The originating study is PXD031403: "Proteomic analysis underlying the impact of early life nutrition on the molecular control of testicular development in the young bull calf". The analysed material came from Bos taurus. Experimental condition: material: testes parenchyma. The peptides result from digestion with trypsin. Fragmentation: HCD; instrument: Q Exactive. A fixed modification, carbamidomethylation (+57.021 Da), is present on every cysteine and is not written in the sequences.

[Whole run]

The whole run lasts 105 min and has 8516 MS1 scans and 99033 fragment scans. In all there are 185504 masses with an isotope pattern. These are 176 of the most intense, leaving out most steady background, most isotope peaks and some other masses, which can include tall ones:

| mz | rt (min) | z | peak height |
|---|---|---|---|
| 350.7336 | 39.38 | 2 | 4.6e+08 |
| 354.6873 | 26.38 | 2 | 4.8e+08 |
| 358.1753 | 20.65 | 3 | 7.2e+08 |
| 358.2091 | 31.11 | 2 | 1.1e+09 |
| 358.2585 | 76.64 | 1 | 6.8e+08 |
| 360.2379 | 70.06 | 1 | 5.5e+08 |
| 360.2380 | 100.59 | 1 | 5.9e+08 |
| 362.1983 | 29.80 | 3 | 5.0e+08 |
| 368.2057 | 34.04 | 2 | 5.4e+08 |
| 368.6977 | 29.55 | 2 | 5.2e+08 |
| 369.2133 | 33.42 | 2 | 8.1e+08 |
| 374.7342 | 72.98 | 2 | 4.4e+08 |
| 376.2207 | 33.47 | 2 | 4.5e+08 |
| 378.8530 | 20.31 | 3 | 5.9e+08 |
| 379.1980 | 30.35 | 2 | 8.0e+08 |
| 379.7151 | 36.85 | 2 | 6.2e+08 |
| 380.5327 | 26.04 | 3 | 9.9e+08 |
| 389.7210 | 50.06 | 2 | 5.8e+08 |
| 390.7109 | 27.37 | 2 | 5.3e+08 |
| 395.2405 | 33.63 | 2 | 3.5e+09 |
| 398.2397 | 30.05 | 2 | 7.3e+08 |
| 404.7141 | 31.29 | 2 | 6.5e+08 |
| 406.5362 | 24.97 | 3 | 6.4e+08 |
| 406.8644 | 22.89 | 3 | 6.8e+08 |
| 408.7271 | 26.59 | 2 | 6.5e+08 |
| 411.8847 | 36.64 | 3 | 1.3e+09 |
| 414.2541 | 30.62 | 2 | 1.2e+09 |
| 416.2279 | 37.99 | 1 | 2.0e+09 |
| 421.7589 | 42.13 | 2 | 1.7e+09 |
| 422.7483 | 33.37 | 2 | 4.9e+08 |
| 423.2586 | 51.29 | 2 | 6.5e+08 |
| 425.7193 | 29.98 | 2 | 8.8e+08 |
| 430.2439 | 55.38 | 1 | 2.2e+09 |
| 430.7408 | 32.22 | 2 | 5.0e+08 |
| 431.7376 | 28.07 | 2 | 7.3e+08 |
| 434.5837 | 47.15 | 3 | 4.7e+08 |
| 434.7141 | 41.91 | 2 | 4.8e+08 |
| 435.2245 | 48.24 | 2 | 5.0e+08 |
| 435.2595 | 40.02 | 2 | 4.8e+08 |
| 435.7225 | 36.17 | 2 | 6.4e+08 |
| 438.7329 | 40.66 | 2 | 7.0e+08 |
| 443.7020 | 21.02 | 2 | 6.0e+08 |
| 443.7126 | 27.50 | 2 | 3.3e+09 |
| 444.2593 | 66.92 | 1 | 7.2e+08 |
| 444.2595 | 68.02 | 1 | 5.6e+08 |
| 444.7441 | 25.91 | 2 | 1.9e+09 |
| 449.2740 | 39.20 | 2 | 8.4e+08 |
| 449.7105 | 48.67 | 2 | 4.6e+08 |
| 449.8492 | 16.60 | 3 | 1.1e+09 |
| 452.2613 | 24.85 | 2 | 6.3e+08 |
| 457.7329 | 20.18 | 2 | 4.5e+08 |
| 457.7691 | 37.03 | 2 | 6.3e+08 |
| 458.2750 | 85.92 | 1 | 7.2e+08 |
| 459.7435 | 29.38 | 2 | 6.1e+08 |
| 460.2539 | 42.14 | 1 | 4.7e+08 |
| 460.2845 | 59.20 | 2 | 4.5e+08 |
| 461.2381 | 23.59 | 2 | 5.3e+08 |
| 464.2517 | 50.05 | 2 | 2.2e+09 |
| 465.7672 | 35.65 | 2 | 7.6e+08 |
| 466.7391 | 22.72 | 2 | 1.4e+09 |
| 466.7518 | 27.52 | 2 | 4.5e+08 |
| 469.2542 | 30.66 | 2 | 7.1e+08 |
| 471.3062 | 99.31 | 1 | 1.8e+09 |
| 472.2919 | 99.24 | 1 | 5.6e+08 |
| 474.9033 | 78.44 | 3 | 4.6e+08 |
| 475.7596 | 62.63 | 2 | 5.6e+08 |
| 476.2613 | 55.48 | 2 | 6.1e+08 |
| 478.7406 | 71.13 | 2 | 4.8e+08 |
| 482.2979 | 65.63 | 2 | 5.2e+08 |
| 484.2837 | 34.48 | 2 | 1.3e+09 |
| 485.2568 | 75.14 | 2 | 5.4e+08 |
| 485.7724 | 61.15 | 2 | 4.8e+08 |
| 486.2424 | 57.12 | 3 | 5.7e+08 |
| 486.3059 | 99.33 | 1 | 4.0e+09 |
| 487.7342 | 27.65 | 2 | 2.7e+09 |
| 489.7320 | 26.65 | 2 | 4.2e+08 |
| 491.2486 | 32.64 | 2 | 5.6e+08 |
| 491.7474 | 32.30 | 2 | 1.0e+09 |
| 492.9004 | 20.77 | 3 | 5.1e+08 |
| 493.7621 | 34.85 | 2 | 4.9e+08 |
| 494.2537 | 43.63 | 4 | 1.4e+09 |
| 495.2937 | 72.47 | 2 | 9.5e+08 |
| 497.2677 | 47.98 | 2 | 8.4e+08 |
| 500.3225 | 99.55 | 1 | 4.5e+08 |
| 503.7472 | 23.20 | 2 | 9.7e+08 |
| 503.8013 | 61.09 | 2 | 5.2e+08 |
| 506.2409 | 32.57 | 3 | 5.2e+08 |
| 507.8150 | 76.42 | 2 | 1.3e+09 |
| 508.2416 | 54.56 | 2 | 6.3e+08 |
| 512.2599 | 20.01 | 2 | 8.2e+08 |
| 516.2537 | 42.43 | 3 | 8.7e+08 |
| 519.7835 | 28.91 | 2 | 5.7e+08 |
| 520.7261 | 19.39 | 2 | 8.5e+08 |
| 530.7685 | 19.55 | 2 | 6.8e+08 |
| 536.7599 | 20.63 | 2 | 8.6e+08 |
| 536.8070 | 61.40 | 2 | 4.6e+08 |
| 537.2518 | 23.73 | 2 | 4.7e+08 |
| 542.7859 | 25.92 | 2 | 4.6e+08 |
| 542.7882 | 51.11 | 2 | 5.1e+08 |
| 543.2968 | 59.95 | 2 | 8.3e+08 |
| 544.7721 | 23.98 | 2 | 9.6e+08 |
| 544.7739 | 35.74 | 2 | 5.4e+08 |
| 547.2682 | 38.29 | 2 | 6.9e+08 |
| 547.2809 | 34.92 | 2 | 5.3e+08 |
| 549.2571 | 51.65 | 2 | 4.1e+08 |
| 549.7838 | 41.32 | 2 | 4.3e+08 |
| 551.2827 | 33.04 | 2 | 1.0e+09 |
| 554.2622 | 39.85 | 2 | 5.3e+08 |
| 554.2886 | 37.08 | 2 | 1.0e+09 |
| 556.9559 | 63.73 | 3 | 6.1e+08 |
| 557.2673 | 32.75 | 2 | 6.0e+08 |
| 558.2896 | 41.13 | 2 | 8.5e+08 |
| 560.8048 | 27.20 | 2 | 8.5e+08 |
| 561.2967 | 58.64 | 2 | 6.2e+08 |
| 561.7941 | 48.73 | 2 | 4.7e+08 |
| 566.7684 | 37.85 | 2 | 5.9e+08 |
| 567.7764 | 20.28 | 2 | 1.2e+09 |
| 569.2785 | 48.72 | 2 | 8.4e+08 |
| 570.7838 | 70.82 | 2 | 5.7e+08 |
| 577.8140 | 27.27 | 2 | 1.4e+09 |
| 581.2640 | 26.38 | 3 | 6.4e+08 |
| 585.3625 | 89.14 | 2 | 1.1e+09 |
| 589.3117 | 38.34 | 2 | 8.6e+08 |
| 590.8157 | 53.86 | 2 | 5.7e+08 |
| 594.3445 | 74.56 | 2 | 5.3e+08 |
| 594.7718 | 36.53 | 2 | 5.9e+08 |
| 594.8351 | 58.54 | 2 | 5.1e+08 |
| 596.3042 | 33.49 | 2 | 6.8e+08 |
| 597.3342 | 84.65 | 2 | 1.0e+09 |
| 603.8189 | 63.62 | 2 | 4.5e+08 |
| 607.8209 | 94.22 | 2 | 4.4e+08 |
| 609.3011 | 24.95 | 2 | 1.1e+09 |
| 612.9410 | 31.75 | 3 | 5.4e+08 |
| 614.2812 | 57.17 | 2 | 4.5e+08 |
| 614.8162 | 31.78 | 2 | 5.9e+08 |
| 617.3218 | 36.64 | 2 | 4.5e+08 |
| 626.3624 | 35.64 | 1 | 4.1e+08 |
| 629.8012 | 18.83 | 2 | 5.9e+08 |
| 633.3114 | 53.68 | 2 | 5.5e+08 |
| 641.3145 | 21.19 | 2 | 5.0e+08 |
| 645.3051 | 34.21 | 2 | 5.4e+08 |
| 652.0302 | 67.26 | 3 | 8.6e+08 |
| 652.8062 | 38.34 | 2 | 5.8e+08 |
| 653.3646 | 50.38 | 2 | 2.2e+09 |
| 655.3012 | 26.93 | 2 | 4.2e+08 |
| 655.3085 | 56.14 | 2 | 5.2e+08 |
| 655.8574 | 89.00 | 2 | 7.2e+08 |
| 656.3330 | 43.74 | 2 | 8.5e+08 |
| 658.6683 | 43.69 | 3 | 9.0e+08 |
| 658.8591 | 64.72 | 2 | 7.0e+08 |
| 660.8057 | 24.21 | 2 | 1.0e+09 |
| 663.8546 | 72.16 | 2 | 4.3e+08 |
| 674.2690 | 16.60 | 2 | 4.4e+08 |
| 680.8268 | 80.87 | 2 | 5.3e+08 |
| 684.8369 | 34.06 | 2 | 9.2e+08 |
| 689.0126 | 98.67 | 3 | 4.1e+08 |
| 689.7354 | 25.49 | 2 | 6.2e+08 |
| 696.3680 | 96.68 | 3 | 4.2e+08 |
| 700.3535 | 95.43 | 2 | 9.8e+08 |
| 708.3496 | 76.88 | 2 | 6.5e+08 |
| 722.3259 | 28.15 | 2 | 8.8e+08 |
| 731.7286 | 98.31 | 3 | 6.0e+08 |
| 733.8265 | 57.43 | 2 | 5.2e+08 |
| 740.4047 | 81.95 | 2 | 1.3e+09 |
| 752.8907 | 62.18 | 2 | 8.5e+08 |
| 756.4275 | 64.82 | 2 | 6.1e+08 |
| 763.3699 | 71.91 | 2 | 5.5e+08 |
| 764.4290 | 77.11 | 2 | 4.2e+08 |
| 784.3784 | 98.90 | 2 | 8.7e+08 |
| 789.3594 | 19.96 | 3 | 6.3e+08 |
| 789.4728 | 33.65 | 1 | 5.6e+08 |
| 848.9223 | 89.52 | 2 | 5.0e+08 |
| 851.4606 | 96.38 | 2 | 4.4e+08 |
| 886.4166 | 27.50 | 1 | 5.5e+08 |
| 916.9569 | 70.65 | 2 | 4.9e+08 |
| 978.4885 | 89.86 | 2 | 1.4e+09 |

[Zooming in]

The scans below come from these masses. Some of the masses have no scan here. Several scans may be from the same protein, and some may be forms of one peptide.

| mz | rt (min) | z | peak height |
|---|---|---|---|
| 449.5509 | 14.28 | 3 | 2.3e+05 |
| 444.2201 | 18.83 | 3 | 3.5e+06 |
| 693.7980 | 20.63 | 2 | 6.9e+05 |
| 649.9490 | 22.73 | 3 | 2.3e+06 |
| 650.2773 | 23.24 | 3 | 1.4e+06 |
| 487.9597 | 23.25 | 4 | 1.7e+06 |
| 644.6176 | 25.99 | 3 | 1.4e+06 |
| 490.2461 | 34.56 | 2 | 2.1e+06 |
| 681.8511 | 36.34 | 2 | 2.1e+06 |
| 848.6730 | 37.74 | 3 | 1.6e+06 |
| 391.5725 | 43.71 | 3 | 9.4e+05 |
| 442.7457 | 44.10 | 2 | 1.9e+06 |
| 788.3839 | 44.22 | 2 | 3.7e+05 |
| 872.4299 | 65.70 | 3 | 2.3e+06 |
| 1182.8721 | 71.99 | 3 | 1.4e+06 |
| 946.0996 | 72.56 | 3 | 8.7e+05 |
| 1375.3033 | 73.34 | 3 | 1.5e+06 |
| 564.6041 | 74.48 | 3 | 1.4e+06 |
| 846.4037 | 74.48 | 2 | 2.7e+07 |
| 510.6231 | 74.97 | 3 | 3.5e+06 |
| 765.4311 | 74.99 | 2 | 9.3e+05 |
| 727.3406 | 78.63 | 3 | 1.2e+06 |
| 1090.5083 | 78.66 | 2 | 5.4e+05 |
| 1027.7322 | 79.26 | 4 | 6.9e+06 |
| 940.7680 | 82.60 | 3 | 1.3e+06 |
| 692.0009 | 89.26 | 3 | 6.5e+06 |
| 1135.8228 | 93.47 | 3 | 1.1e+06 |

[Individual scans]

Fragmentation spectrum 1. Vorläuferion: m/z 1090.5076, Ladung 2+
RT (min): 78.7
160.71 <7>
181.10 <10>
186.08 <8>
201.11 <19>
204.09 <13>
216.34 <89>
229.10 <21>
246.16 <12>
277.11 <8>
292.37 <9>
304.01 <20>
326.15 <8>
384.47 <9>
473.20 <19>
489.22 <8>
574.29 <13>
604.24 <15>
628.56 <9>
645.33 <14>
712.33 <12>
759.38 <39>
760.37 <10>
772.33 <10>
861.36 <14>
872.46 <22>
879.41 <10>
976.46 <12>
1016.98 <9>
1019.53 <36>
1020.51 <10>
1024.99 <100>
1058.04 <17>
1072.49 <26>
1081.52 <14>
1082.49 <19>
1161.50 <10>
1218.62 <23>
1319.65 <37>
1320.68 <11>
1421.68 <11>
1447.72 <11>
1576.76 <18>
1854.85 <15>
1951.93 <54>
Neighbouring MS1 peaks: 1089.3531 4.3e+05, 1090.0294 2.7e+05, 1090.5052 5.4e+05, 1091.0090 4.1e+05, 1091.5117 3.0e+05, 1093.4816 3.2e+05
Annotation: 246.16 is y2 +AR | 574.29 is y5 +AQE | 645.33 is y6 +A | 759.38 is y7 +N | 872.46 is y8 +I | 1019.53 is y9 +F | 1218.62 is y11 +QA | 1319.65 is y12 +T | 1447.72 is y13 +Q | 1576.76 is y14 +E | 1854.85 is y16 +YD | 1951.93 is y17 +P | 976.46 is y17 2+ | 1024.99 is y18 2+ +P | 229.10 is b2 +MP | 326.15 is b3 +P | 489.22 is b4 +Y | 604.24 is b5 +D | 861.36 is b7 +EQ | 1161.50 is b10 +TQA | 201.11 is a2 | 1081.52 is prec-H2O 2+ | 473.20 is PPYD internal
Peptide candidates: {"MPPYDEQTQAFINAAQEAR": 0.99}
Protein: Glucosidase 2 subunit beta (PRKCSH, Q28034)

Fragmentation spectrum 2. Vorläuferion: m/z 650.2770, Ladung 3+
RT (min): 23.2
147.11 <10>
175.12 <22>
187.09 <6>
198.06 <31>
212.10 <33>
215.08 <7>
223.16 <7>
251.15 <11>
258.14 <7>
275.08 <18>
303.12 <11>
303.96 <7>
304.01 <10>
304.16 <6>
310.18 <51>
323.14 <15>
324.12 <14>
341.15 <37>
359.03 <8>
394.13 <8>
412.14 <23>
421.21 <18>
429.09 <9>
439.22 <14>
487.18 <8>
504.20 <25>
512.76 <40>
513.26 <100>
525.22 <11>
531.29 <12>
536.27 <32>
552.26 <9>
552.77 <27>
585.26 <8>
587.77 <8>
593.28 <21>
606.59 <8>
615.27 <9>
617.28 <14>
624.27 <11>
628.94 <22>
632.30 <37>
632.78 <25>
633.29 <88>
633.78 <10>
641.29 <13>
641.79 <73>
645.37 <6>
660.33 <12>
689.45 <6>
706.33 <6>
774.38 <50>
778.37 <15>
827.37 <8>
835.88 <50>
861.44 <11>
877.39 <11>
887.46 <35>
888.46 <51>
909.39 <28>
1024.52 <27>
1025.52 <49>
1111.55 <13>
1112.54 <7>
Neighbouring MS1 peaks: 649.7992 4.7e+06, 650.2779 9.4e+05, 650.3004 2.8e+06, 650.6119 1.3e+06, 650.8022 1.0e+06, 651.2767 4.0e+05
Annotation: 147.11 is y1 +K | 645.37 is y5 | 861.44 is y7 +SE | 1024.52 is y8 +Y | 512.76 is y8 2+ | 1111.55 is y9 +S | 706.33 is y11 2+ +HY | 778.37 is y13 2+ +GS | 835.88 is y14 2+ +N[+0.9840] | 909.39 is y15 2+ +M[+15.9949] | 606.59 is y15 3+ | 258.14 is y2-H2O | 827.37 is y14-NH3 2+ | 877.39 is y15-CH4SO 2+ | 215.08 is b2-CH4SO | 628.94 is prec-CH4SO 3+
Peptide candidates: {"MM[+15.9949]N[+0.9840]GSHYSYSENRVEK": 0.85, "M[+15.9949]MN[+0.9840]GSHYSYSENRVEK": 0.15}
Too few site-determining ions to place the modification firmly.
Protein: Parkinson disease protein 7 homolog (PARK7, Q5E946)

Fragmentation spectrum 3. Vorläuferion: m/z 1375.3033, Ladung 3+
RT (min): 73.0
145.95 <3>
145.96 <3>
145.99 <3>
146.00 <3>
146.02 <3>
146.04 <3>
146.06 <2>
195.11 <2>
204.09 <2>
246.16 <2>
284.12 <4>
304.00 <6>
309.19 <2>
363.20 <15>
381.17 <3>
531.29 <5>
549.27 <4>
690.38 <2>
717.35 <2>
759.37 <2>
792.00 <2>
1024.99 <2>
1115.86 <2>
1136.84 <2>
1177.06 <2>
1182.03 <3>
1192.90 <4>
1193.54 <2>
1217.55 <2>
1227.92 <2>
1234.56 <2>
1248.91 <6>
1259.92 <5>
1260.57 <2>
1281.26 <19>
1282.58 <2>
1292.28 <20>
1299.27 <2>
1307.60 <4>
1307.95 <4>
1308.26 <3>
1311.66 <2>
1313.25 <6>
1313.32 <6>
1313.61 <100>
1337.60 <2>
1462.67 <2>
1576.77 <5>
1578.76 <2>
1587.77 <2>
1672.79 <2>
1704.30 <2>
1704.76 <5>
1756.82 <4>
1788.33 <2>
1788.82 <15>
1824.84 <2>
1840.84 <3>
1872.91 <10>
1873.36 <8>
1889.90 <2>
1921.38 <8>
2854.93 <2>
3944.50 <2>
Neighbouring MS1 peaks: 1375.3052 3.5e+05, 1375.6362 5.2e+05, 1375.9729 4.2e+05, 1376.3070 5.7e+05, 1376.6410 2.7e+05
Compared with scan 1, this peptide measures about 1943.89 Da heavier. The peaks in common include scan 1's y2, y7, y14 and y18 2+.
Annotation: 246.16 is y2 +AR | 759.37 is y7 | 1576.77 is y14 | 1024.99 is y18 2+ | 1704.30 is y30 2+ | 1788.33 is y32 2+ +PA | 284.12 is b3 +DAP | 381.17 is b4 +P | 549.27 is b6 +PA | 717.35 is b8 +PA
Peptide candidates: {"DAPPPAPAPQTASPTEEDRM[+15.9949]PPYDEQTQAFINAAQEAR": 0.60}
Protein: Glucosidase 2 subunit beta (PRKCSH, Q28034), if the peptide is right

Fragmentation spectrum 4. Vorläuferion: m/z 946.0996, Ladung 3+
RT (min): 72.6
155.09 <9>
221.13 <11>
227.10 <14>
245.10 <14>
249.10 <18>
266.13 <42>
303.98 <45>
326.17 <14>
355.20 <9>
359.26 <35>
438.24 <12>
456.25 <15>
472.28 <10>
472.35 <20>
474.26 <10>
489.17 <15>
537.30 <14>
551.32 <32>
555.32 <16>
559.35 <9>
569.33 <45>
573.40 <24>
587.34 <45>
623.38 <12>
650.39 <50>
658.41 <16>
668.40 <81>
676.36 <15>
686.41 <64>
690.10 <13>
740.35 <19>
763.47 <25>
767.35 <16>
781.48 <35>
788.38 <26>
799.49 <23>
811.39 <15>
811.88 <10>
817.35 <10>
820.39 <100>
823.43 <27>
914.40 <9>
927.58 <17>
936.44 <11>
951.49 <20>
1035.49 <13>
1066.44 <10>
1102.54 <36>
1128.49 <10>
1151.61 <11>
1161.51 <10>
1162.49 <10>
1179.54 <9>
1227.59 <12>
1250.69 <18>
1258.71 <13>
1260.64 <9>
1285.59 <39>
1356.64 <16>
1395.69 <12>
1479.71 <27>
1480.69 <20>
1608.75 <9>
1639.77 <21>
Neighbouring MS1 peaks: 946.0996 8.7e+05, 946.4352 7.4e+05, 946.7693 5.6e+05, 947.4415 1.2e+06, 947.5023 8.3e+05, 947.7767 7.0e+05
Annotation: 676.36 is y6 | 823.43 is y7 +F | 951.49 is y8 +Q | 1151.61 is y10 +SL | 1395.69 is y12 +DE | 1639.77 is y14 +PM[+15.9949] | 820.39 is y14 2+ | 1035.49 is y18 2+ | 811.39 is y14-H2O 2+ | 811.88 is y14-NH3 2+ | 1285.59 is y23-H2O 2+ | 1066.44 is b10-H2O | 221.13 is a2 | 489.17 is PM[+15.9949]DE internal
Peptide candidates: {"TFTTNDSDTTIPM[+15.9949]DESLQFNSSLQK": 0.90}
Protein: Golgi SNAP receptor complex member 2 (GOSR2, F1N652)

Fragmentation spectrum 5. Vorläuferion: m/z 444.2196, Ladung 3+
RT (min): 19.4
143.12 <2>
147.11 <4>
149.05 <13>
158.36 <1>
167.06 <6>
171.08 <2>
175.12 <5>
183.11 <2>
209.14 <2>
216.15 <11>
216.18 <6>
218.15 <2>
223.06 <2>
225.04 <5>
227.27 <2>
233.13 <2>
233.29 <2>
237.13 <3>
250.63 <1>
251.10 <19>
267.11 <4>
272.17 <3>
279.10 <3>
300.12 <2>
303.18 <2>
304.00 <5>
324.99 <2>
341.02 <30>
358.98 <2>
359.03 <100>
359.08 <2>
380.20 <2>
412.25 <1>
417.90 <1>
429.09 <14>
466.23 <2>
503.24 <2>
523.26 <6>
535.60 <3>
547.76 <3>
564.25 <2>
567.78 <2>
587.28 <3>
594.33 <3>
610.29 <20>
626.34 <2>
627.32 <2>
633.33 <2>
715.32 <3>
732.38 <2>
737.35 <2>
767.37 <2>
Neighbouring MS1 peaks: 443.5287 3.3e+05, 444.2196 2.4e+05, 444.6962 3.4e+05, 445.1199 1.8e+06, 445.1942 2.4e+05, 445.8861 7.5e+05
Annotation: 175.12 is y1 +R | 250.63 is y4 2+ +HMG | 587.28 is y5 +S | 715.32 is y6 +Q | 547.76 is y9 2+ +HEI | 237.13 is b2 +HV | 503.24 is b4 +HE | 209.14 is a2
Peptide candidates: {"HVHEIQSHMGR": 0.90}
Protein: Golgi SNAP receptor complex member 2 (GOSR2, F1N652)

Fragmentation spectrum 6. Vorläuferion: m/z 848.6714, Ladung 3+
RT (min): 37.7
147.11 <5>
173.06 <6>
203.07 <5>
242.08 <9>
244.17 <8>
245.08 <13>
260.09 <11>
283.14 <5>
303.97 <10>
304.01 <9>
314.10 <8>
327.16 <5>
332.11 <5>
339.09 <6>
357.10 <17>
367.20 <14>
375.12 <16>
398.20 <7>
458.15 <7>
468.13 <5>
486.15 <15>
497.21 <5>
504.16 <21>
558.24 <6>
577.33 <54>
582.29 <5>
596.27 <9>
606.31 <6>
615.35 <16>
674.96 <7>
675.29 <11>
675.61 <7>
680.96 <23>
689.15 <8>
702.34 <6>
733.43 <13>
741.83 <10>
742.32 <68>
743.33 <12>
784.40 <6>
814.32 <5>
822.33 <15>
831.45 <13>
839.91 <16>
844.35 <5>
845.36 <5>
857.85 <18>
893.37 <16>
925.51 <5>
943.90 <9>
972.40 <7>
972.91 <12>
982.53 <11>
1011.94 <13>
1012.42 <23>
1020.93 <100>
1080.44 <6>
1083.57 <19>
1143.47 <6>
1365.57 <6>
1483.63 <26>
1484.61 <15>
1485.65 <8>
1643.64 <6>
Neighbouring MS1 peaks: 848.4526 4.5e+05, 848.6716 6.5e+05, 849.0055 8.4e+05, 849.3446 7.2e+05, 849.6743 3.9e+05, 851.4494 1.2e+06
Annotation: 147.11 is y1 +K | 367.20 is y3 +GY | 582.29 is y5 +NT | 1483.63 is y13 | 742.32 is y13 2+ | 1643.64 is y14 +C | 822.33 is y14 2+ | 857.85 is y15 2+ +A | 893.37 is y16 2+ +A | 943.90 is y17 2+ +T | 972.40 is y18 2+ +G | 1020.93 is y19 2+ +P | 173.06 is b2 +DG | 260.09 is b3 +S | 375.12 is b4 +D | 504.16 is b5 +E | 1011.94 is y19-H2O 2+ | 1012.42 is y19-NH3 2+ | 242.08 is b3-H2O | 357.10 is b4-H2O | 486.15 is b5-H2O | 203.07 is SD internal | 245.08 is DE internal | 314.10 is SDE-H2O internal | 327.16 is PGTA internal | 332.11 is SDE internal | 398.20 is PGTAA internal | 558.24 is PGTAAC internal
Peptide candidates: {"DGSDEPGTAACPN[+0.9840]GSFHCTNTGYK": 0.75, "DGSDEPGTAACPNGSFHCTN[+0.9840]TGYK": 0.10}
Too few site-determining ions to place the modification firmly.
Protein: Glucosidase 2 subunit beta (PRKCSH, Q28034)

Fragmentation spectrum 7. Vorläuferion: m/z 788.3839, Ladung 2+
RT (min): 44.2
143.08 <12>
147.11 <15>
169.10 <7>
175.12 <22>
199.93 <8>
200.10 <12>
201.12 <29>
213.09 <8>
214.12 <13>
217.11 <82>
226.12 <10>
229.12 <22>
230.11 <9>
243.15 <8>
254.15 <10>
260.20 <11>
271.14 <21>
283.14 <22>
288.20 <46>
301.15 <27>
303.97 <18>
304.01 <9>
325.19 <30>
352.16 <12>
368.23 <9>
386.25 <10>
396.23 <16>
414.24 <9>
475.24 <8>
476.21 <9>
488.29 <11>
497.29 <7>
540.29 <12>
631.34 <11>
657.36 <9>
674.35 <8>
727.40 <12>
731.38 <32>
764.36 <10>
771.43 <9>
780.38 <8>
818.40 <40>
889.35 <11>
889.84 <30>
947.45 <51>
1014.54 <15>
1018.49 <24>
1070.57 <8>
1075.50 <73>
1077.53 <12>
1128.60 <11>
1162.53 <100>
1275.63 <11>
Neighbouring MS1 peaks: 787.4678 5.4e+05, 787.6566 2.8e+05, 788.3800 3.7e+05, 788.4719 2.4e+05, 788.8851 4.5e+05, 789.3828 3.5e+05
Annotation: 175.12 is y1 +R | 488.29 is y4 +DVV | 674.35 is y6 +AD | 731.38 is y7 +G | 818.40 is y8 +S | 947.45 is y9 +E | 1018.49 is y10 +A | 1075.50 is y11 +G | 1162.53 is y12 +S | 1275.63 is y13 +L | 143.08 is b2 +AA | 214.12 is b3 +A | 301.15 is b4 +S | 414.24 is b5 +L | 283.14 is b4-H2O | 396.23 is b5-H2O | 540.29 is b7-H2O | 201.12 is SL internal | 230.11 is AAS internal
Peptide candidates: {"AAASLSGAESGADDVVR": 0.99}
Protein: RUN and FYVE domain-containing protein 1 (RUFY1, A0AAA9T405)

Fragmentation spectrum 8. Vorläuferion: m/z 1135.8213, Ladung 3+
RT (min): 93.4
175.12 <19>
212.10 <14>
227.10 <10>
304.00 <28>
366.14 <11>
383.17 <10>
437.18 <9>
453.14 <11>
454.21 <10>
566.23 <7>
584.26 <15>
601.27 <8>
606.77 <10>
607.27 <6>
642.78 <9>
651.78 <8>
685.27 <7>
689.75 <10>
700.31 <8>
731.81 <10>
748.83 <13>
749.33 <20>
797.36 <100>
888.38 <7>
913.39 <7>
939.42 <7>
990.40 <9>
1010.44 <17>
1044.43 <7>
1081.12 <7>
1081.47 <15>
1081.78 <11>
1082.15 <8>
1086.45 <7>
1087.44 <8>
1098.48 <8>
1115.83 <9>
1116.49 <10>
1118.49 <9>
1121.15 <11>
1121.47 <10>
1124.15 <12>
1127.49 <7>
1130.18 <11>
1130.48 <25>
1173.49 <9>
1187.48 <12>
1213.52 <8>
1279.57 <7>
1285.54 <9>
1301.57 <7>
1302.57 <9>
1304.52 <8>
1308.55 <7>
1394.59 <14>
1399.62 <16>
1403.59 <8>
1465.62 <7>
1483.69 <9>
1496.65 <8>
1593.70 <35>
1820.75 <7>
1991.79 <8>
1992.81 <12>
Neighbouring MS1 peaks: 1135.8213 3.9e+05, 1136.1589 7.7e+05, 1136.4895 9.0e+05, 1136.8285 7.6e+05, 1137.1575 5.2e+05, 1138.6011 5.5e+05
Annotation: 685.27 is y6 | 913.39 is y8 +VE | 1010.44 is y9 +P | 1173.49 is y10 +Y | 1302.57 is y11 +E | 651.78 is y11 2+ | 1399.62 is y12 +P | 700.31 is y12 2+ | 1496.65 is y13 +P | 748.83 is y13 2+ | 1593.70 is y14 +P | 797.36 is y14 2+ | 453.14 is b3 +CEY | 566.23 is b4 +L | 1187.48 is b9 | 642.78 is y11-H2O 2+ | 749.33 is y13 2+ M+1
Peptide candidates: {"CEYLMELM[+15.9949]TPAACPEPPPEYPVEGDHDEL": 0.45, "CEYLM[+15.9949]ELMTPAACPEPPPEYPVEGDHDEL": 0.40}
Too few site-determining ions to place the modification firmly.
Protein: Glucosidase 2 subunit beta (PRKCSH, Q28034)

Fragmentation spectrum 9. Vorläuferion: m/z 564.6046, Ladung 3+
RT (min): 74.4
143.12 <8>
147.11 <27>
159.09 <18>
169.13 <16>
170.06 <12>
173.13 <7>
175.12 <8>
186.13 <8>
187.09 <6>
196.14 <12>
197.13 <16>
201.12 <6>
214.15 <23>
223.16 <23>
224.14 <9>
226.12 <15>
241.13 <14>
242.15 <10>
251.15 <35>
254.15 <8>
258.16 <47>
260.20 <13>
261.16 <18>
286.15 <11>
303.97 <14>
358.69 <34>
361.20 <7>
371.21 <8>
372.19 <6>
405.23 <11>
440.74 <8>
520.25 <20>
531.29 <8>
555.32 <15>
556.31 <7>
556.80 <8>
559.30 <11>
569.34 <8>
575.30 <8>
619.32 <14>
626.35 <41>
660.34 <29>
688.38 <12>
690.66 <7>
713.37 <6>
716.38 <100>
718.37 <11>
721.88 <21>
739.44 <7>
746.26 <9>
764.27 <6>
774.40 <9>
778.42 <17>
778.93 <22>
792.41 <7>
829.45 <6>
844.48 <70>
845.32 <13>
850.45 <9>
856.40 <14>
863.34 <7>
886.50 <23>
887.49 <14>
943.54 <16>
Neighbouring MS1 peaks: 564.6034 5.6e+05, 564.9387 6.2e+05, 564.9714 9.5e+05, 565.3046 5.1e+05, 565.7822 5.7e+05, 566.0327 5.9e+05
Annotation: 175.12 is y1 +R | 405.23 is y3 +VM | 520.25 is y4 +D | 619.32 is y5 +V | 716.38 is y6 +P | 358.69 is y6 2+ | 829.45 is y7 +I | 764.27 is b7 | 863.34 is b8 +V | 746.26 is b7-H2O | 845.32 is b8-H2O
Peptide candidates: {"GAEEM[+15.9949]ETVIPVDVMR": 0.99}
Protein: Parkinson disease protein 7 homolog (PARK7, Q5E946)

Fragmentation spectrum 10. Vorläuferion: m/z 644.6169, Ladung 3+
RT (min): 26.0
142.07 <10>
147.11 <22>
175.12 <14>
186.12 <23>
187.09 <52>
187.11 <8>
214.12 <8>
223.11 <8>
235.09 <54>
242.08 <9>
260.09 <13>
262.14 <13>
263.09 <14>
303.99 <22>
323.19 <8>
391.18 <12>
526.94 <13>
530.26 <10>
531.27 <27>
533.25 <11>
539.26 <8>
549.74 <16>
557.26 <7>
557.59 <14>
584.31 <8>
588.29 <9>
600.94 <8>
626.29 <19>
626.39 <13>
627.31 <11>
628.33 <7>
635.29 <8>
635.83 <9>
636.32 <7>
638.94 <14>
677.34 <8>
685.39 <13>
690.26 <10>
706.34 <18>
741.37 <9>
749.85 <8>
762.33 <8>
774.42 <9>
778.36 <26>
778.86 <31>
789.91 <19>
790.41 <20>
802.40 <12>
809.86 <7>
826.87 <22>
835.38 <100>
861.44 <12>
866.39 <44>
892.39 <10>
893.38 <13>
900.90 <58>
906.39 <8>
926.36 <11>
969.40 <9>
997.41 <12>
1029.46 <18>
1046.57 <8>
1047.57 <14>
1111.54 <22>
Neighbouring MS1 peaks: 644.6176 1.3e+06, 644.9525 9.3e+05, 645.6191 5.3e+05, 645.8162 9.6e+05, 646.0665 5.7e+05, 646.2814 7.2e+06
Compared with scan 2, the neutral mass is about 16.98 Da lighter. Recurring here: that scan's y1, y7, y9, y11 2+ and y13 2+. Shifted by that mass, divided by the ion's charge: that scan's y15 2+ to 900.90, y15 3+ to 600.94.
Annotation: 147.11 is y1 +K | 323.19 is y5 2+ | 774.42 is y6 +E | 861.44 is y7 +S | 1111.54 is y9 +SY | 706.34 is y11 2+ +HY | 749.85 is y12 2+ +S | 778.36 is y13 2+ +G | 835.38 is y14 2+ +N | 557.26 is y14 3+ | 900.90 is y15 2+ +M | 600.94 is y15 3+ | 263.09 is b2 +MM | 893.38 is b15 2+ | 826.87 is y14-NH3 2+ | 892.39 is y15-NH3 2+ | 235.09 is a2 | 638.94 is prec-NH3 3+ | 557.59 is y14 3+ M+1 | 778.86 is y13 2+ M+1
Peptide candidates: {"MMNGSHYSYSENRVEK": 0.99}
Protein: Parkinson disease protein 7 homolog (PARK7, Q5E946)

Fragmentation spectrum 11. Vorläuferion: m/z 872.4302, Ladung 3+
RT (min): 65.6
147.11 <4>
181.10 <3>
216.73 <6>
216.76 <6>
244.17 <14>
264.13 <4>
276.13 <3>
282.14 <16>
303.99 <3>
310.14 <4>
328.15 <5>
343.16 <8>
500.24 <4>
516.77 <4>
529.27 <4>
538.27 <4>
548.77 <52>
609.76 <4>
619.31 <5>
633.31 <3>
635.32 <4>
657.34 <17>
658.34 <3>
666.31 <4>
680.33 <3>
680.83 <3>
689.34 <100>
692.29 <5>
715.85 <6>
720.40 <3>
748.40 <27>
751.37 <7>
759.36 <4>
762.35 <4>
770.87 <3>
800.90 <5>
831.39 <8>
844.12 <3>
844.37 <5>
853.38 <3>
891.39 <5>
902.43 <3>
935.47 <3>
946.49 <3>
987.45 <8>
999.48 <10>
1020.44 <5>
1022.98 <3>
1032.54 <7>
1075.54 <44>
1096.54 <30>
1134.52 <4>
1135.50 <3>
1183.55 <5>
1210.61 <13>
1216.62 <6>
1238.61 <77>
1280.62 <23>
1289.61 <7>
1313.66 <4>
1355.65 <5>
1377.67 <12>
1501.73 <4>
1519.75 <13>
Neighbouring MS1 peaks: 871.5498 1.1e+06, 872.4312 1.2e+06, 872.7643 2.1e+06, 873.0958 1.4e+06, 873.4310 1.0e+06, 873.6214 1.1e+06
Annotation: 147.11 is y1 +K | 244.17 is y2 +P | 619.31 is y5 +VM[+15.9949]E | 831.39 is y7 +PD | 902.43 is y8 +A | 999.48 is y9 +P | 500.24 is y9 2+ | 1096.54 is y10 +P | 548.77 is y10 2+ | 1183.55 is y11 +S | 1280.62 is y12 +P | 1377.67 is y13 +P | 689.34 is y13 2+ | 770.87 is y14 2+ +Y | 635.32 is b5 | 748.40 is b6 +L | 946.49 is b8 +PT | 1075.54 is b9 +E | 538.27 is b9 2+ | 1238.61 is b10 +Y | 1519.75 is b13 +PPS | 1032.54 is y10-CH4SO | 516.77 is y10-CH4SO 2+ | 1216.62 is y12-CH4SO | 657.34 is y13-CH4SO 2+ | 680.33 is y13-H2O 2+ | 680.83 is y13-NH3 2+ | 762.35 is y14-NH3 2+ | 529.27 is b9-H2O 2+ | 1501.73 is b13-H2O | 751.37 is b13-H2O 2+ | 720.40 is a6 | 1210.61 is a10 | 264.13 is PPS-H2O internal | 282.14 is PPS internal | 310.14 is PTE-H2O internal | 328.15 is PTE internal
Peptide candidates: {"YRSEVLPTEYPPSPPAPDVM[+15.9949]EPK": 0.99}
Protein: Glucosidase 2 subunit beta (PRKCSH, Q28034)

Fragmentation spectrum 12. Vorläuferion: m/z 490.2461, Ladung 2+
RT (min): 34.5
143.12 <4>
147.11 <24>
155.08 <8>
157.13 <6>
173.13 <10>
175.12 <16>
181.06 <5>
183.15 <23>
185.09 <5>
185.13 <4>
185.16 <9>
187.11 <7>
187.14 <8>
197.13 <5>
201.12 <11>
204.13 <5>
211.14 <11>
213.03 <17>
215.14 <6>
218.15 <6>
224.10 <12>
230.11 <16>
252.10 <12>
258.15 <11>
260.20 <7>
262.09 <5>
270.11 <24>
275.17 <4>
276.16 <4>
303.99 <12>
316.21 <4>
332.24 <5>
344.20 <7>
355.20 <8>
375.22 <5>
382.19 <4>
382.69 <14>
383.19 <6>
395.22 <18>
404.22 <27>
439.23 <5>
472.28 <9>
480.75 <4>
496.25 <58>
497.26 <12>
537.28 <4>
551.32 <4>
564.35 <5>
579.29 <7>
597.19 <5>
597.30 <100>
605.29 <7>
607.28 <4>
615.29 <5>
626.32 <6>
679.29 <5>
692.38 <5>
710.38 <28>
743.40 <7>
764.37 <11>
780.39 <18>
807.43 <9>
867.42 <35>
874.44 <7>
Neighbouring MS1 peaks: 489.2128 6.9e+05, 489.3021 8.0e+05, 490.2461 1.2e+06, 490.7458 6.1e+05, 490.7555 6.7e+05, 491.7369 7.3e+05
Annotation: 175.12 is y1 +R | 439.23 is y3 +TY | 496.25 is y4 +G | 597.30 is y5 +T | 710.38 is y6 +L | 807.43 is y7 +P | 404.22 is y7 2+ | 270.11 is b3 +DGP | 383.19 is b4 +L | 579.29 is y5-H2O | 692.38 is y6-H2O | 395.22 is y7-H2O 2+ | 252.10 is b3-H2O | 355.20 is a4 | 155.08 is GP internal | 183.15 is PL-CO internal | 187.14 is LT-CO internal | 197.13 is LT-H2O internal | 211.14 is PL internal | 215.14 is LT internal
Peptide candidates: {"DGPLTGTYR": 0.99}
Protein: Carbonic anhydrase 2 (CA2, P00921)

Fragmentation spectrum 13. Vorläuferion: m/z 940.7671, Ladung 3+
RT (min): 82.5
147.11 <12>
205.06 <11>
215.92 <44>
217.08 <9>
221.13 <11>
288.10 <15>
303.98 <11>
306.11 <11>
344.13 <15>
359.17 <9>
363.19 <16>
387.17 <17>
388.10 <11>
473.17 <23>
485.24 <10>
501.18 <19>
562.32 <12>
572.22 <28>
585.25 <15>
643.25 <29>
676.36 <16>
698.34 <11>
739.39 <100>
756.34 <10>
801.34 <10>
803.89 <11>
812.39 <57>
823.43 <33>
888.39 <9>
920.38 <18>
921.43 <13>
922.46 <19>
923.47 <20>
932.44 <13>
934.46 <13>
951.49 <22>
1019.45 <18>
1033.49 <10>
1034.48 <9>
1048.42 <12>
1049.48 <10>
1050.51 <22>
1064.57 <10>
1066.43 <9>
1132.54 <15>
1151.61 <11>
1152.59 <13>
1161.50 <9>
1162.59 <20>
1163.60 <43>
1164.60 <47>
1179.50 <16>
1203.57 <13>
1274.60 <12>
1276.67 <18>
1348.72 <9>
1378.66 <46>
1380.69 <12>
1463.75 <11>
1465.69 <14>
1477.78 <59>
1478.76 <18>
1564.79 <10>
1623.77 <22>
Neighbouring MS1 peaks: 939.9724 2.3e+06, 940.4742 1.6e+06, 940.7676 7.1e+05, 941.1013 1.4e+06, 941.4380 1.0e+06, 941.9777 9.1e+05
Relative to scan 4, the neutral mass is about 16.00 Da lighter. Shared peaks include scan 4's y6, y7, y8 and y10. Shifted by that mass, divided by the ion's charge: that scan's y14 to 1623.77, y14 2+ to 812.39.
Annotation: 147.11 is y1 +K | 562.32 is y5 | 676.36 is y6 +N | 823.43 is y7 +F | 951.49 is y8 +Q | 1064.57 is y9 +L | 1151.61 is y10 +S | 698.34 is y12 2+ +DE | 1623.77 is y14 +PM | 812.39 is y14 2+ | 934.46 is y8-NH3 | 1378.66 is y12-NH3 | 803.89 is y14-NH3 2+ | 1066.43 is b10-H2O | 1179.50 is b11-H2O | 221.13 is a2 | 344.13 is PMD internal | 473.17 is PMDE internal
Peptide candidates: {"TFTTNDSDTTIPMDESLQFNSSLQK": 0.90}
Protein: Golgi SNAP receptor complex member 2 (GOSR2, F1N652)

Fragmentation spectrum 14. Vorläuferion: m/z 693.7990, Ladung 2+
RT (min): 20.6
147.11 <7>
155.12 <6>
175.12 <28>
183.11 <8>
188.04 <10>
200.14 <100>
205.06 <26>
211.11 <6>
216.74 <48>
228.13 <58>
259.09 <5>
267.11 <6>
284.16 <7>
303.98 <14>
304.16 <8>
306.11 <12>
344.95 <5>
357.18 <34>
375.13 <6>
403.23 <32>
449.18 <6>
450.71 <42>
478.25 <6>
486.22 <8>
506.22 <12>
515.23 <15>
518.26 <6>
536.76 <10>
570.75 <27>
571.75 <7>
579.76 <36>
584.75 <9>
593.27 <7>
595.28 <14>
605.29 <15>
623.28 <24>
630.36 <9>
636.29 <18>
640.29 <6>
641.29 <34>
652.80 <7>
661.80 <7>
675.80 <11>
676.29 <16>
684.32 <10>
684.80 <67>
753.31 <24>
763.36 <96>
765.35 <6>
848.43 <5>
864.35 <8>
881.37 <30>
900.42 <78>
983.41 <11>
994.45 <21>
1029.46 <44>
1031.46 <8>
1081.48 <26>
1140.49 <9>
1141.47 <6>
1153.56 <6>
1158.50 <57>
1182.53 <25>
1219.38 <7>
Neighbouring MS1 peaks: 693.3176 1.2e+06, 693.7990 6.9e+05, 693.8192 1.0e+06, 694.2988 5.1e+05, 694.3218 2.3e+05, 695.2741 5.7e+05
Annotation: 147.11 is y1 +K | 478.25 is y4 +TTE | 593.27 is y5 +D | 753.31 is y6 +C | 881.37 is y7 +Q | 994.45 is y8 +L | 1081.48 is y9 +S | 1182.53 is y10 +T | 205.06 is b2 +GM[+15.9949] | 306.11 is b3 +T | 506.22 is b5 +SL | 864.35 is y7-NH3 | 375.13 is b4-H2O
Peptide candidates: {"GM[+15.9949]TSLQCDTTEK": 0.99}
Protein: DCN1-like protein (DCUN1D4, A0AAA9RU93)

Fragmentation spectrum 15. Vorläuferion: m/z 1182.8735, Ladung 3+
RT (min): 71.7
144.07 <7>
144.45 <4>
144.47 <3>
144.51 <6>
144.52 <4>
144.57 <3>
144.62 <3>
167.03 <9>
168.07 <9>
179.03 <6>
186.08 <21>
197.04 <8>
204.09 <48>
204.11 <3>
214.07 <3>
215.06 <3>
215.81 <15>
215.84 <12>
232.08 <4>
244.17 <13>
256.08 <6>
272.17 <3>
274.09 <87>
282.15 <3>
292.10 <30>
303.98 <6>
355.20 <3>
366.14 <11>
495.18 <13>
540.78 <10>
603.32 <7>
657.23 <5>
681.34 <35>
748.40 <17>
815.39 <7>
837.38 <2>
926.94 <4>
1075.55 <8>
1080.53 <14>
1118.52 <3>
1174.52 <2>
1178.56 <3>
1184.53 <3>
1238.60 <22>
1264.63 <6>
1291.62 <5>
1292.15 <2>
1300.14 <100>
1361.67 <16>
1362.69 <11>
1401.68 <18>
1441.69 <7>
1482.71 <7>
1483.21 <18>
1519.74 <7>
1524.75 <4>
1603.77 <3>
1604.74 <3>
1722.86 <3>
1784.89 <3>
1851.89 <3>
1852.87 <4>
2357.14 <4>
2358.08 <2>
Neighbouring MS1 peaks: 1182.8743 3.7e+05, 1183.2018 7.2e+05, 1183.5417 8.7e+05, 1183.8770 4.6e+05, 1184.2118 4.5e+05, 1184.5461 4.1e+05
Annotation: 244.17 is y2 +PK | 603.32 is y5 +VME | 815.39 is y7 +PD | 1080.53 is y10 +PPA | 540.78 is y10 2+ | 1264.63 is y12 +PS | 1361.67 is y13 +P | 681.34 is y13 2+ | 1524.75 is y14 +Y | 1851.89 is y17 +PTE | 204.11 is b3 2+ +YRS | 748.40 is b6 +EVL | 1075.55 is b9 +PTE | 1238.60 is b10 +Y | 1519.74 is b13 +PPS | 1784.89 is b16 +PPA | 1178.56 is b21 2+ | 355.20 is y3-H2O | 144.07 is HexNAc fragment oxonium | 168.07 is HexNAc-2H2O oxonium | 186.08 is HexNAc-H2O oxonium | 204.09 is HexNAc oxonium | 274.09 is NeuAc-H2O oxonium | 292.10 is NeuAc oxonium | 366.14 is HexHexNAc oxonium | 657.23 is HexHexNAcNeuAc oxonium | 1300.14 is Y0 2+ | 1401.68 is Y1 2+ | 282.15 is PPS internal
Peptide candidates: {"YRSEVLPTEYPPSPPAPDVMEPK with O-linked sugar of composition HexNAc1Hex1NeuAc2 (+947.323 Da) (unlocalised)": 0.90}
Protein: Glucosidase 2 subunit beta (PRKCSH, Q28034)

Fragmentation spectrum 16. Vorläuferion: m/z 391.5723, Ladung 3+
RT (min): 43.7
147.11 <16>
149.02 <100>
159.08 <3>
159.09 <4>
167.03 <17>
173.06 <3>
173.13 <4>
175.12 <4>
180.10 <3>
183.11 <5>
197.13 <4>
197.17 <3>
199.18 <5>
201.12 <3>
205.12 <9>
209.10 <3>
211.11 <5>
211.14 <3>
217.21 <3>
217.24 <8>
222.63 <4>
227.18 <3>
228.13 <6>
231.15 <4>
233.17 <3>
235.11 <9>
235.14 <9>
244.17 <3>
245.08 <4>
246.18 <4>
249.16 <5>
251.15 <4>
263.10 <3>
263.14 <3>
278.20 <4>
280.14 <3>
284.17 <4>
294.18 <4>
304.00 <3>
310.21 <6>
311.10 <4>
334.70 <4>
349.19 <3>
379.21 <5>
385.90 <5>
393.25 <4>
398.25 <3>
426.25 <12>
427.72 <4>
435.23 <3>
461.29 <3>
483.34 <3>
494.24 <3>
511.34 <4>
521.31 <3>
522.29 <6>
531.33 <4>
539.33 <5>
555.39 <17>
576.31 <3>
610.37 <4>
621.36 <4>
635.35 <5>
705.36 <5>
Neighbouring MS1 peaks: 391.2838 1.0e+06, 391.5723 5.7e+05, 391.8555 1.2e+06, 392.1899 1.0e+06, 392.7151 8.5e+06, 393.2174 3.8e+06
Annotation: 147.11 is y1 +K | 461.29 is y3 +WK | 231.15 is y3 2+ | 576.31 is y4 +D | 705.36 is y5 +E | 222.63 is y3-NH3 2+ | 385.90 is prec-NH3 3+ | 159.09 is Imm-W
Peptide candidates: {"KILIEDWKK": 0.90}
Protein: Glucosidase 2 subunit beta (PRKCSH, Q28034)

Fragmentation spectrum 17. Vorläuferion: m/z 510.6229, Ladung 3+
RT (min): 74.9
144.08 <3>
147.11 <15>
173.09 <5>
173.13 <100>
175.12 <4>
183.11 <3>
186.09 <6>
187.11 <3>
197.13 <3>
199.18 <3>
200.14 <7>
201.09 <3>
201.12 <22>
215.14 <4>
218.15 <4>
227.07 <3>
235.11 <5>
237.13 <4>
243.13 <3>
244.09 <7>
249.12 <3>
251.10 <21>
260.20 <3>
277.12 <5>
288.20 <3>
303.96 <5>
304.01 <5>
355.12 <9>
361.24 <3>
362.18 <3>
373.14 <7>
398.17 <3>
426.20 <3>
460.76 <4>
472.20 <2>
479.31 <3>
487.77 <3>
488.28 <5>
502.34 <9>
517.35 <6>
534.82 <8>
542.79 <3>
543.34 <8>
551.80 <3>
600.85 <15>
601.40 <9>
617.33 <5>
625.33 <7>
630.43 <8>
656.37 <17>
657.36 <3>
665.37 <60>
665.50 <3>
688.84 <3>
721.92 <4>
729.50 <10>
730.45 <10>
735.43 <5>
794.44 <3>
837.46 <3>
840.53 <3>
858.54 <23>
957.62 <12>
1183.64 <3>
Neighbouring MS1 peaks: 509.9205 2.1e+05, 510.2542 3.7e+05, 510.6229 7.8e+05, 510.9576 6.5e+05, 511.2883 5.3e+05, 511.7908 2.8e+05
Annotation: 147.11 is y1 +K | 260.20 is y2 +L | 361.24 is y3 +T | 517.35 is y4 +R | 630.43 is y5 +L | 729.50 is y6 +V | 858.54 is y7 +E | 957.62 is y8 +V | 479.31 is y8 2+ | 543.34 is y9 2+ +Q | 600.85 is y10 2+ +D | 665.37 is y11 2+ +E | 721.92 is y12 2+ +L | 201.12 is b2 +SL | 840.53 is y7-H2O | 534.82 is y9-NH3 2+ | 656.37 is y11-H2O 2+ | 183.11 is b2-H2O | 173.13 is a2 | 197.13 is TL-H2O internal | 215.14 is TL internal | 243.13 is LE internal | 244.09 is DQ internal | 355.12 is EDQ-H2O internal | 373.14 is EDQ internal | 472.20 is EDQV internal
Peptide candidates: {"SLEDQVEVLRTLK": 0.99}
Protein: Glucosidase 2 subunit beta (PRKCSH, Q28034)

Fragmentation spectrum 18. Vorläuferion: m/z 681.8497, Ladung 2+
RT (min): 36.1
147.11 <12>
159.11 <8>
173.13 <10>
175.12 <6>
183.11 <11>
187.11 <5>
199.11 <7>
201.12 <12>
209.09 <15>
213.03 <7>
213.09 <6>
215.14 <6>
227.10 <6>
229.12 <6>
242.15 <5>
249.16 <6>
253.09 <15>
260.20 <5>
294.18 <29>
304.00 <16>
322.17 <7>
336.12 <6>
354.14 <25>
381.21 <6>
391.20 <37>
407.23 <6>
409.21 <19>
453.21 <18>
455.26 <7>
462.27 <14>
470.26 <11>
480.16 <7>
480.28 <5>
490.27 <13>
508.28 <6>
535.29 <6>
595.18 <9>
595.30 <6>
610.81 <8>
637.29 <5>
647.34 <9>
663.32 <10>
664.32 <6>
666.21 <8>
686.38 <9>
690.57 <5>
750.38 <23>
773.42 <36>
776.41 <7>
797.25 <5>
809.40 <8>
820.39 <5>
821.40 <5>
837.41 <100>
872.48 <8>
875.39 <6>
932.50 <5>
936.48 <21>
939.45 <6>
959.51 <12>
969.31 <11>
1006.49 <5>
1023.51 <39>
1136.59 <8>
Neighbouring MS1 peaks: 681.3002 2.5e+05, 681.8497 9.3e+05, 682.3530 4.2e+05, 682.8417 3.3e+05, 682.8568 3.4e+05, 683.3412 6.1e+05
Annotation: 147.11 is y1 +K | 260.20 is y2 +L | 407.23 is y3 +M[+15.9949] | 535.29 is y4 +Q | 750.38 is y6 +SQ | 837.41 is y7 +S | 936.48 is y8 +V | 1023.51 is y9 +S | 1136.59 is y10 +I | 227.10 is b2 +EP | 686.38 is y6-CH4SO | 773.42 is y7-CH4SO | 820.39 is y7-NH3 | 872.48 is y8-CH4SO | 959.51 is y9-CH4SO | 1006.49 is y9-NH3 | 209.09 is b2-H2O | 322.17 is b3-H2O | 409.21 is b4-H2O | 508.28 is b5-H2O | 595.30 is b6-H2O | 939.45 is b9-NH3 | 199.11 is a2
Peptide candidates: {"EPISVSSQQM[+15.9949]LK": 0.99}
Protein: Carbonic anhydrase 2 (CA2, P00921)

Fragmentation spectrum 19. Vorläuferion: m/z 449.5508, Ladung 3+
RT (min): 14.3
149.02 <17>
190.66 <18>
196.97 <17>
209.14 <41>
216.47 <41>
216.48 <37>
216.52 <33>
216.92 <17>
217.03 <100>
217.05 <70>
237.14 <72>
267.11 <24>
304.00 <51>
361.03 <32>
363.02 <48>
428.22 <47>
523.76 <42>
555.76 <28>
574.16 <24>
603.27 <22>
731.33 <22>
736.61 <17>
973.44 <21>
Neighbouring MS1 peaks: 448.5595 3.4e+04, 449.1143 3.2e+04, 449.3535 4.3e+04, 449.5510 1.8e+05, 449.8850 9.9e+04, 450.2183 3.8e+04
Against scan 5, the neutral mass is about 15.99 Da heavier. The peaks in common include that scan's b2. Moved by the same mass, divided by the ion's charge: scan 5's y5 to 603.27, y6 to 731.33, y9 2+ to 555.76.
Annotation: 603.27 is y5 | 731.33 is y6 +Q | 555.76 is y9 2+ +HEI | 237.14 is b2 +HV | 209.14 is a2 | 428.22 is prec-CH4SO 3+
Peptide candidates: {"HVHEIQSHM[+15.9949]GR": 0.90}
Protein: Golgi SNAP receptor complex member 2 (GOSR2, F1N652)

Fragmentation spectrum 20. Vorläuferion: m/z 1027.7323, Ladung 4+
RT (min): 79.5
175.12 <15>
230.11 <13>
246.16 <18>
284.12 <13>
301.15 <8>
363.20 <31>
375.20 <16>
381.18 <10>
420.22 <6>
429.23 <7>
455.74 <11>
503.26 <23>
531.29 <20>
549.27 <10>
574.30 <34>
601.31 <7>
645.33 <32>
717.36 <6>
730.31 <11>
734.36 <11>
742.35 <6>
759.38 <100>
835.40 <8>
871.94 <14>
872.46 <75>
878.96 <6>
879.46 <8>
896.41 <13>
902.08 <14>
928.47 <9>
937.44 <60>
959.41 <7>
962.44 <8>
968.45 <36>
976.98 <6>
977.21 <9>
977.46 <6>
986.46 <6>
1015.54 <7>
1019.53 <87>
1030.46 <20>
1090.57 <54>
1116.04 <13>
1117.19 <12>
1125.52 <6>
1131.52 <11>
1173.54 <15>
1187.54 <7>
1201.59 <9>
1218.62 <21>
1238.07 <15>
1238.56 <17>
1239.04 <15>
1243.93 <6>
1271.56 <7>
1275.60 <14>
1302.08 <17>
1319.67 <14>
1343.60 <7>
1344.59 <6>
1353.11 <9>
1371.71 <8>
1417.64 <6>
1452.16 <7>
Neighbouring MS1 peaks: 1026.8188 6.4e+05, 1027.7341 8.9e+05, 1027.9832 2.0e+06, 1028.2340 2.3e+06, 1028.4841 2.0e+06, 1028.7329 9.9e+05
Compared with scan 1, the neutral mass is about 1927.90 Da heavier. The peaks in common include scan 1's y2, y5, y6, y7, y8, y9, y11 and y12.
Annotation: 175.12 is y1 +R | 246.16 is y2 +A | 375.20 is y3 +E | 503.26 is y4 +Q | 574.30 is y5 +A | 645.33 is y6 +A | 759.38 is y7 +N | 872.46 is y8 +I | 1019.53 is y9 +F | 1090.57 is y10 +A | 1218.62 is y11 +Q | 1319.67 is y12 +T | 1275.60 is y35 3+ | 284.12 is b3 +DAP | 381.18 is b4 +P | 549.27 is b6 +PA | 717.36 is b8 +PA | 1201.59 is b13 | 1030.46 is b20 2+ | 742.35 is y7-NH3 | 230.11 is QT internal | 301.15 is QTA internal | 363.20 is APPP internal | 531.29 is PPPAPA internal | 730.31 is PPYDEQ internal
Peptide candidates: {"DAPPPAPAPQTASPTEEDRMPPYDEQTQAFINAAQEAR": 0.99}
Protein: Glucosidase 2 subunit beta (PRKCSH, Q28034)

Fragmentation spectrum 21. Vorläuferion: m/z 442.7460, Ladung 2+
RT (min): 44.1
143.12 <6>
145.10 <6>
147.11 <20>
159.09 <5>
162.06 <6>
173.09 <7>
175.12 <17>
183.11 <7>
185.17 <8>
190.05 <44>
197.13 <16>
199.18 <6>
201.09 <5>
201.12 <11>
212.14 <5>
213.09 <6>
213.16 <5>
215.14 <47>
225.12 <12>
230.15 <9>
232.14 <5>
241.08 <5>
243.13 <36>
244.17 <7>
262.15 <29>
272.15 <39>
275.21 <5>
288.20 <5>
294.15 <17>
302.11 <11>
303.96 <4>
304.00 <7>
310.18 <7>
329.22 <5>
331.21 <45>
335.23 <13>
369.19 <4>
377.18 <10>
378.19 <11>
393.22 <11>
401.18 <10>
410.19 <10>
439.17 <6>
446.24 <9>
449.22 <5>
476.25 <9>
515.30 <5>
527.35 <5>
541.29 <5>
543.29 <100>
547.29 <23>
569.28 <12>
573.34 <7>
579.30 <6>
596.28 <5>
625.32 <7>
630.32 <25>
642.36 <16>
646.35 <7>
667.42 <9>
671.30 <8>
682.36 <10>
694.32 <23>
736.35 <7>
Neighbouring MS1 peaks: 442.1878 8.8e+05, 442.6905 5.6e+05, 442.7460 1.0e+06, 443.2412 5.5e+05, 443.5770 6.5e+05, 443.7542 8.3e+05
Annotation: 175.12 is y1 +R | 232.14 is y2 +G | 331.21 is y3 +V | 446.24 is y4 +D | 543.29 is y5 +P | 272.15 is y5 2+ | 642.36 is y6 +V | 243.13 is b2 +EL | 225.12 is b2-H2O | 215.14 is a2
Peptide candidates: {"ELVPDVGR": 0.99}
Protein: Probable E3 ubiquitin-protein ligase HERC4 (HERC4, A0A3Q1LS42)

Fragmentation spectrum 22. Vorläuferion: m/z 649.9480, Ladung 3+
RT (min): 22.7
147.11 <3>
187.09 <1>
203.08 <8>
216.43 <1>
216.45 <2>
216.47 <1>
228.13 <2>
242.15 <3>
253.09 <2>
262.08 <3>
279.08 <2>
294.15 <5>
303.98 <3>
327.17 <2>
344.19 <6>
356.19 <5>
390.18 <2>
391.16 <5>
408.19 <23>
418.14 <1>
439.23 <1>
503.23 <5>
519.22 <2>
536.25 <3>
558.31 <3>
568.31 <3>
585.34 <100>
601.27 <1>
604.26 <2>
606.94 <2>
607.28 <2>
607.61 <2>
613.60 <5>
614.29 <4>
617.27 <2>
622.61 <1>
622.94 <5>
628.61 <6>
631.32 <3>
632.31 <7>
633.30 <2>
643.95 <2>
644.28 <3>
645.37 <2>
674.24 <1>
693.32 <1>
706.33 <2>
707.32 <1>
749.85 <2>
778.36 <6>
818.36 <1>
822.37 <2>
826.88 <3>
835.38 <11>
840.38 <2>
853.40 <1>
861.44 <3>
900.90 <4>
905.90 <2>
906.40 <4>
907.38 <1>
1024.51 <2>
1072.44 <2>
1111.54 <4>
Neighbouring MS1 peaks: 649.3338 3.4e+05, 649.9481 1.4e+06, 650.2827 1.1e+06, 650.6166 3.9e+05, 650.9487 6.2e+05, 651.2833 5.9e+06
Against scan 2, the neutral mass is about 0.99 Da lighter. Shared peaks include scan 2's y1, y5, y7, y8, y9, y11 2+ and y13 2+. Shifted by that mass, divided by the ion's charge: that scan's y14 2+ to 835.38.
Annotation: 147.11 is y1 +K | 645.37 is y5 | 861.44 is y7 +SE | 1024.51 is y8 +Y | 1111.54 is y9 +S | 706.33 is y11 2+ +HY | 749.85 is y12 2+ +S | 778.36 is y13 2+ +G | 835.38 is y14 2+ +N | 900.90 is y15 2+ +M | 279.08 is b2 +M[+15.9949]M | 674.24 is b6 | 826.88 is y14-NH3 2+ | 643.95 is prec-H2O 3+ | 644.28 is prec-NH3 3+
Peptide candidates: {"M[+15.9949]MNGSHYSYSENRVEK": 0.80, "MM[+15.9949]NGSHYSYSENRVEK": 0.20}
Too few site-determining ions to place the modification firmly.
Protein: Parkinson disease protein 7 homolog (PARK7, Q5E946)

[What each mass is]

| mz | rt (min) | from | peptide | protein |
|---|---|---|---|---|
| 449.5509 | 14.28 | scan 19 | HVHEIQSHM[+15.9949]GR | GOSR2 |
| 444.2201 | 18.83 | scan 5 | HVHEIQSHMGR | GOSR2 |
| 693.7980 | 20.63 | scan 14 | GM[+15.9949]TSLQCDTTEK | DCUN1D4 |
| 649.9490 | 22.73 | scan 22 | M[+15.9949]MNGSHYSYSENRVEK (site uncertain) | PARK7 |
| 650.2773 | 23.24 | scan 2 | MM[+15.9949]N[+0.9840]GSHYSYSENRVEK (site uncertain) | PARK7 |
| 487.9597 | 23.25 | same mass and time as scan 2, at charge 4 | MM[+15.9949]N[+0.9840]GSHYSYSENRVEK (site uncertain) | PARK7 |
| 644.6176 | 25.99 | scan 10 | MMNGSHYSYSENRVEK | PARK7 |
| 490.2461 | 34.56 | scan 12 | DGPLTGTYR | CA2 |
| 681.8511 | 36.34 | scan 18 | EPISVSSQQM[+15.9949]LK | CA2 |
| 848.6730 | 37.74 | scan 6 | DGSDEPGTAACPN[+0.9840]GSFHCTNTGYK (site uncertain) | PRKCSH |
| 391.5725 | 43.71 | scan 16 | KILIEDWKK | PRKCSH |
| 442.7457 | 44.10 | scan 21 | ELVPDVGR | HERC4 |
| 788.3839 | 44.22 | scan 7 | AAASLSGAESGADDVVR | RUFY1 |
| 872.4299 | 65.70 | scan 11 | YRSEVLPTEYPPSPPAPDVM[+15.9949]EPK | PRKCSH |
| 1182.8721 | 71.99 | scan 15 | YRSEVLPTEYPPSPPAPDVMEPK with O-linked sugar of composition HexNAc1Hex1NeuAc2 (+947.323 Da); the site is not settled | PRKCSH |
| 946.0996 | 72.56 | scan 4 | TFTTNDSDTTIPM[+15.9949]DESLQFNSSLQK | GOSR2 |
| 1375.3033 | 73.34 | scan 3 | DAPPPAPAPQTASPTEEDRM[+15.9949]PPYDEQTQAFINAAQEAR (uncertain) | PRKCSH, if the peptide is right |
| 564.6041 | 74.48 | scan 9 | GAEEM[+15.9949]ETVIPVDVMR | PARK7 |
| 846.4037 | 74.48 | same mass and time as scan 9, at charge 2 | GAEEM[+15.9949]ETVIPVDVMR | PARK7 |
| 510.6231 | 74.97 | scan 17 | SLEDQVEVLRTLK | PRKCSH |
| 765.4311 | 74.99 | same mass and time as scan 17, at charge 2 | SLEDQVEVLRTLK | PRKCSH |
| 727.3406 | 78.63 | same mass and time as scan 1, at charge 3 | MPPYDEQTQAFINAAQEAR | PRKCSH |
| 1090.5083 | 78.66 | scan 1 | MPPYDEQTQAFINAAQEAR | PRKCSH |
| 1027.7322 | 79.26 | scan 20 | DAPPPAPAPQTASPTEEDRMPPYDEQTQAFINAAQEAR | PRKCSH |
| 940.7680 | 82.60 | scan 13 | TFTTNDSDTTIPMDESLQFNSSLQK | GOSR2 |
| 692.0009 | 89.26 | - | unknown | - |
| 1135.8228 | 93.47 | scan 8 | CEYLMELM[+15.9949]TPAACPEPPPEYPVEGDHDEL (site uncertain) | PRKCSH |

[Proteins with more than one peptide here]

- Scans 1, 6, 8, 11, 15, 16, 17 and 20: 7 peptides of Glucosidase 2 subunit beta (PRKCSH, Q28034). These scans cover residues 59-82, 141-149, 167-179, 279-301, 342-379 and 505-533 of its 533 residues. Scan 3 may belong here too.
- Scans 2, 9, 10 and 22: 2 peptides of Parkinson disease protein 7 homolog (PARK7, Q5E946). These scans cover residues 13-27 and 133-148 of its 189 residues.
- Scans 4, 5, 13 and 19: 2 peptides of Golgi SNAP receptor complex member 2 (GOSR2, F1N652). These scans cover residues 54-64 and 151-175 of its 255 residues.
- Scans 12 and 18: 2 peptides of Carbonic anhydrase 2 (CA2, P00921). These scans cover residues 81-89 and 213-224 of its 260 residues.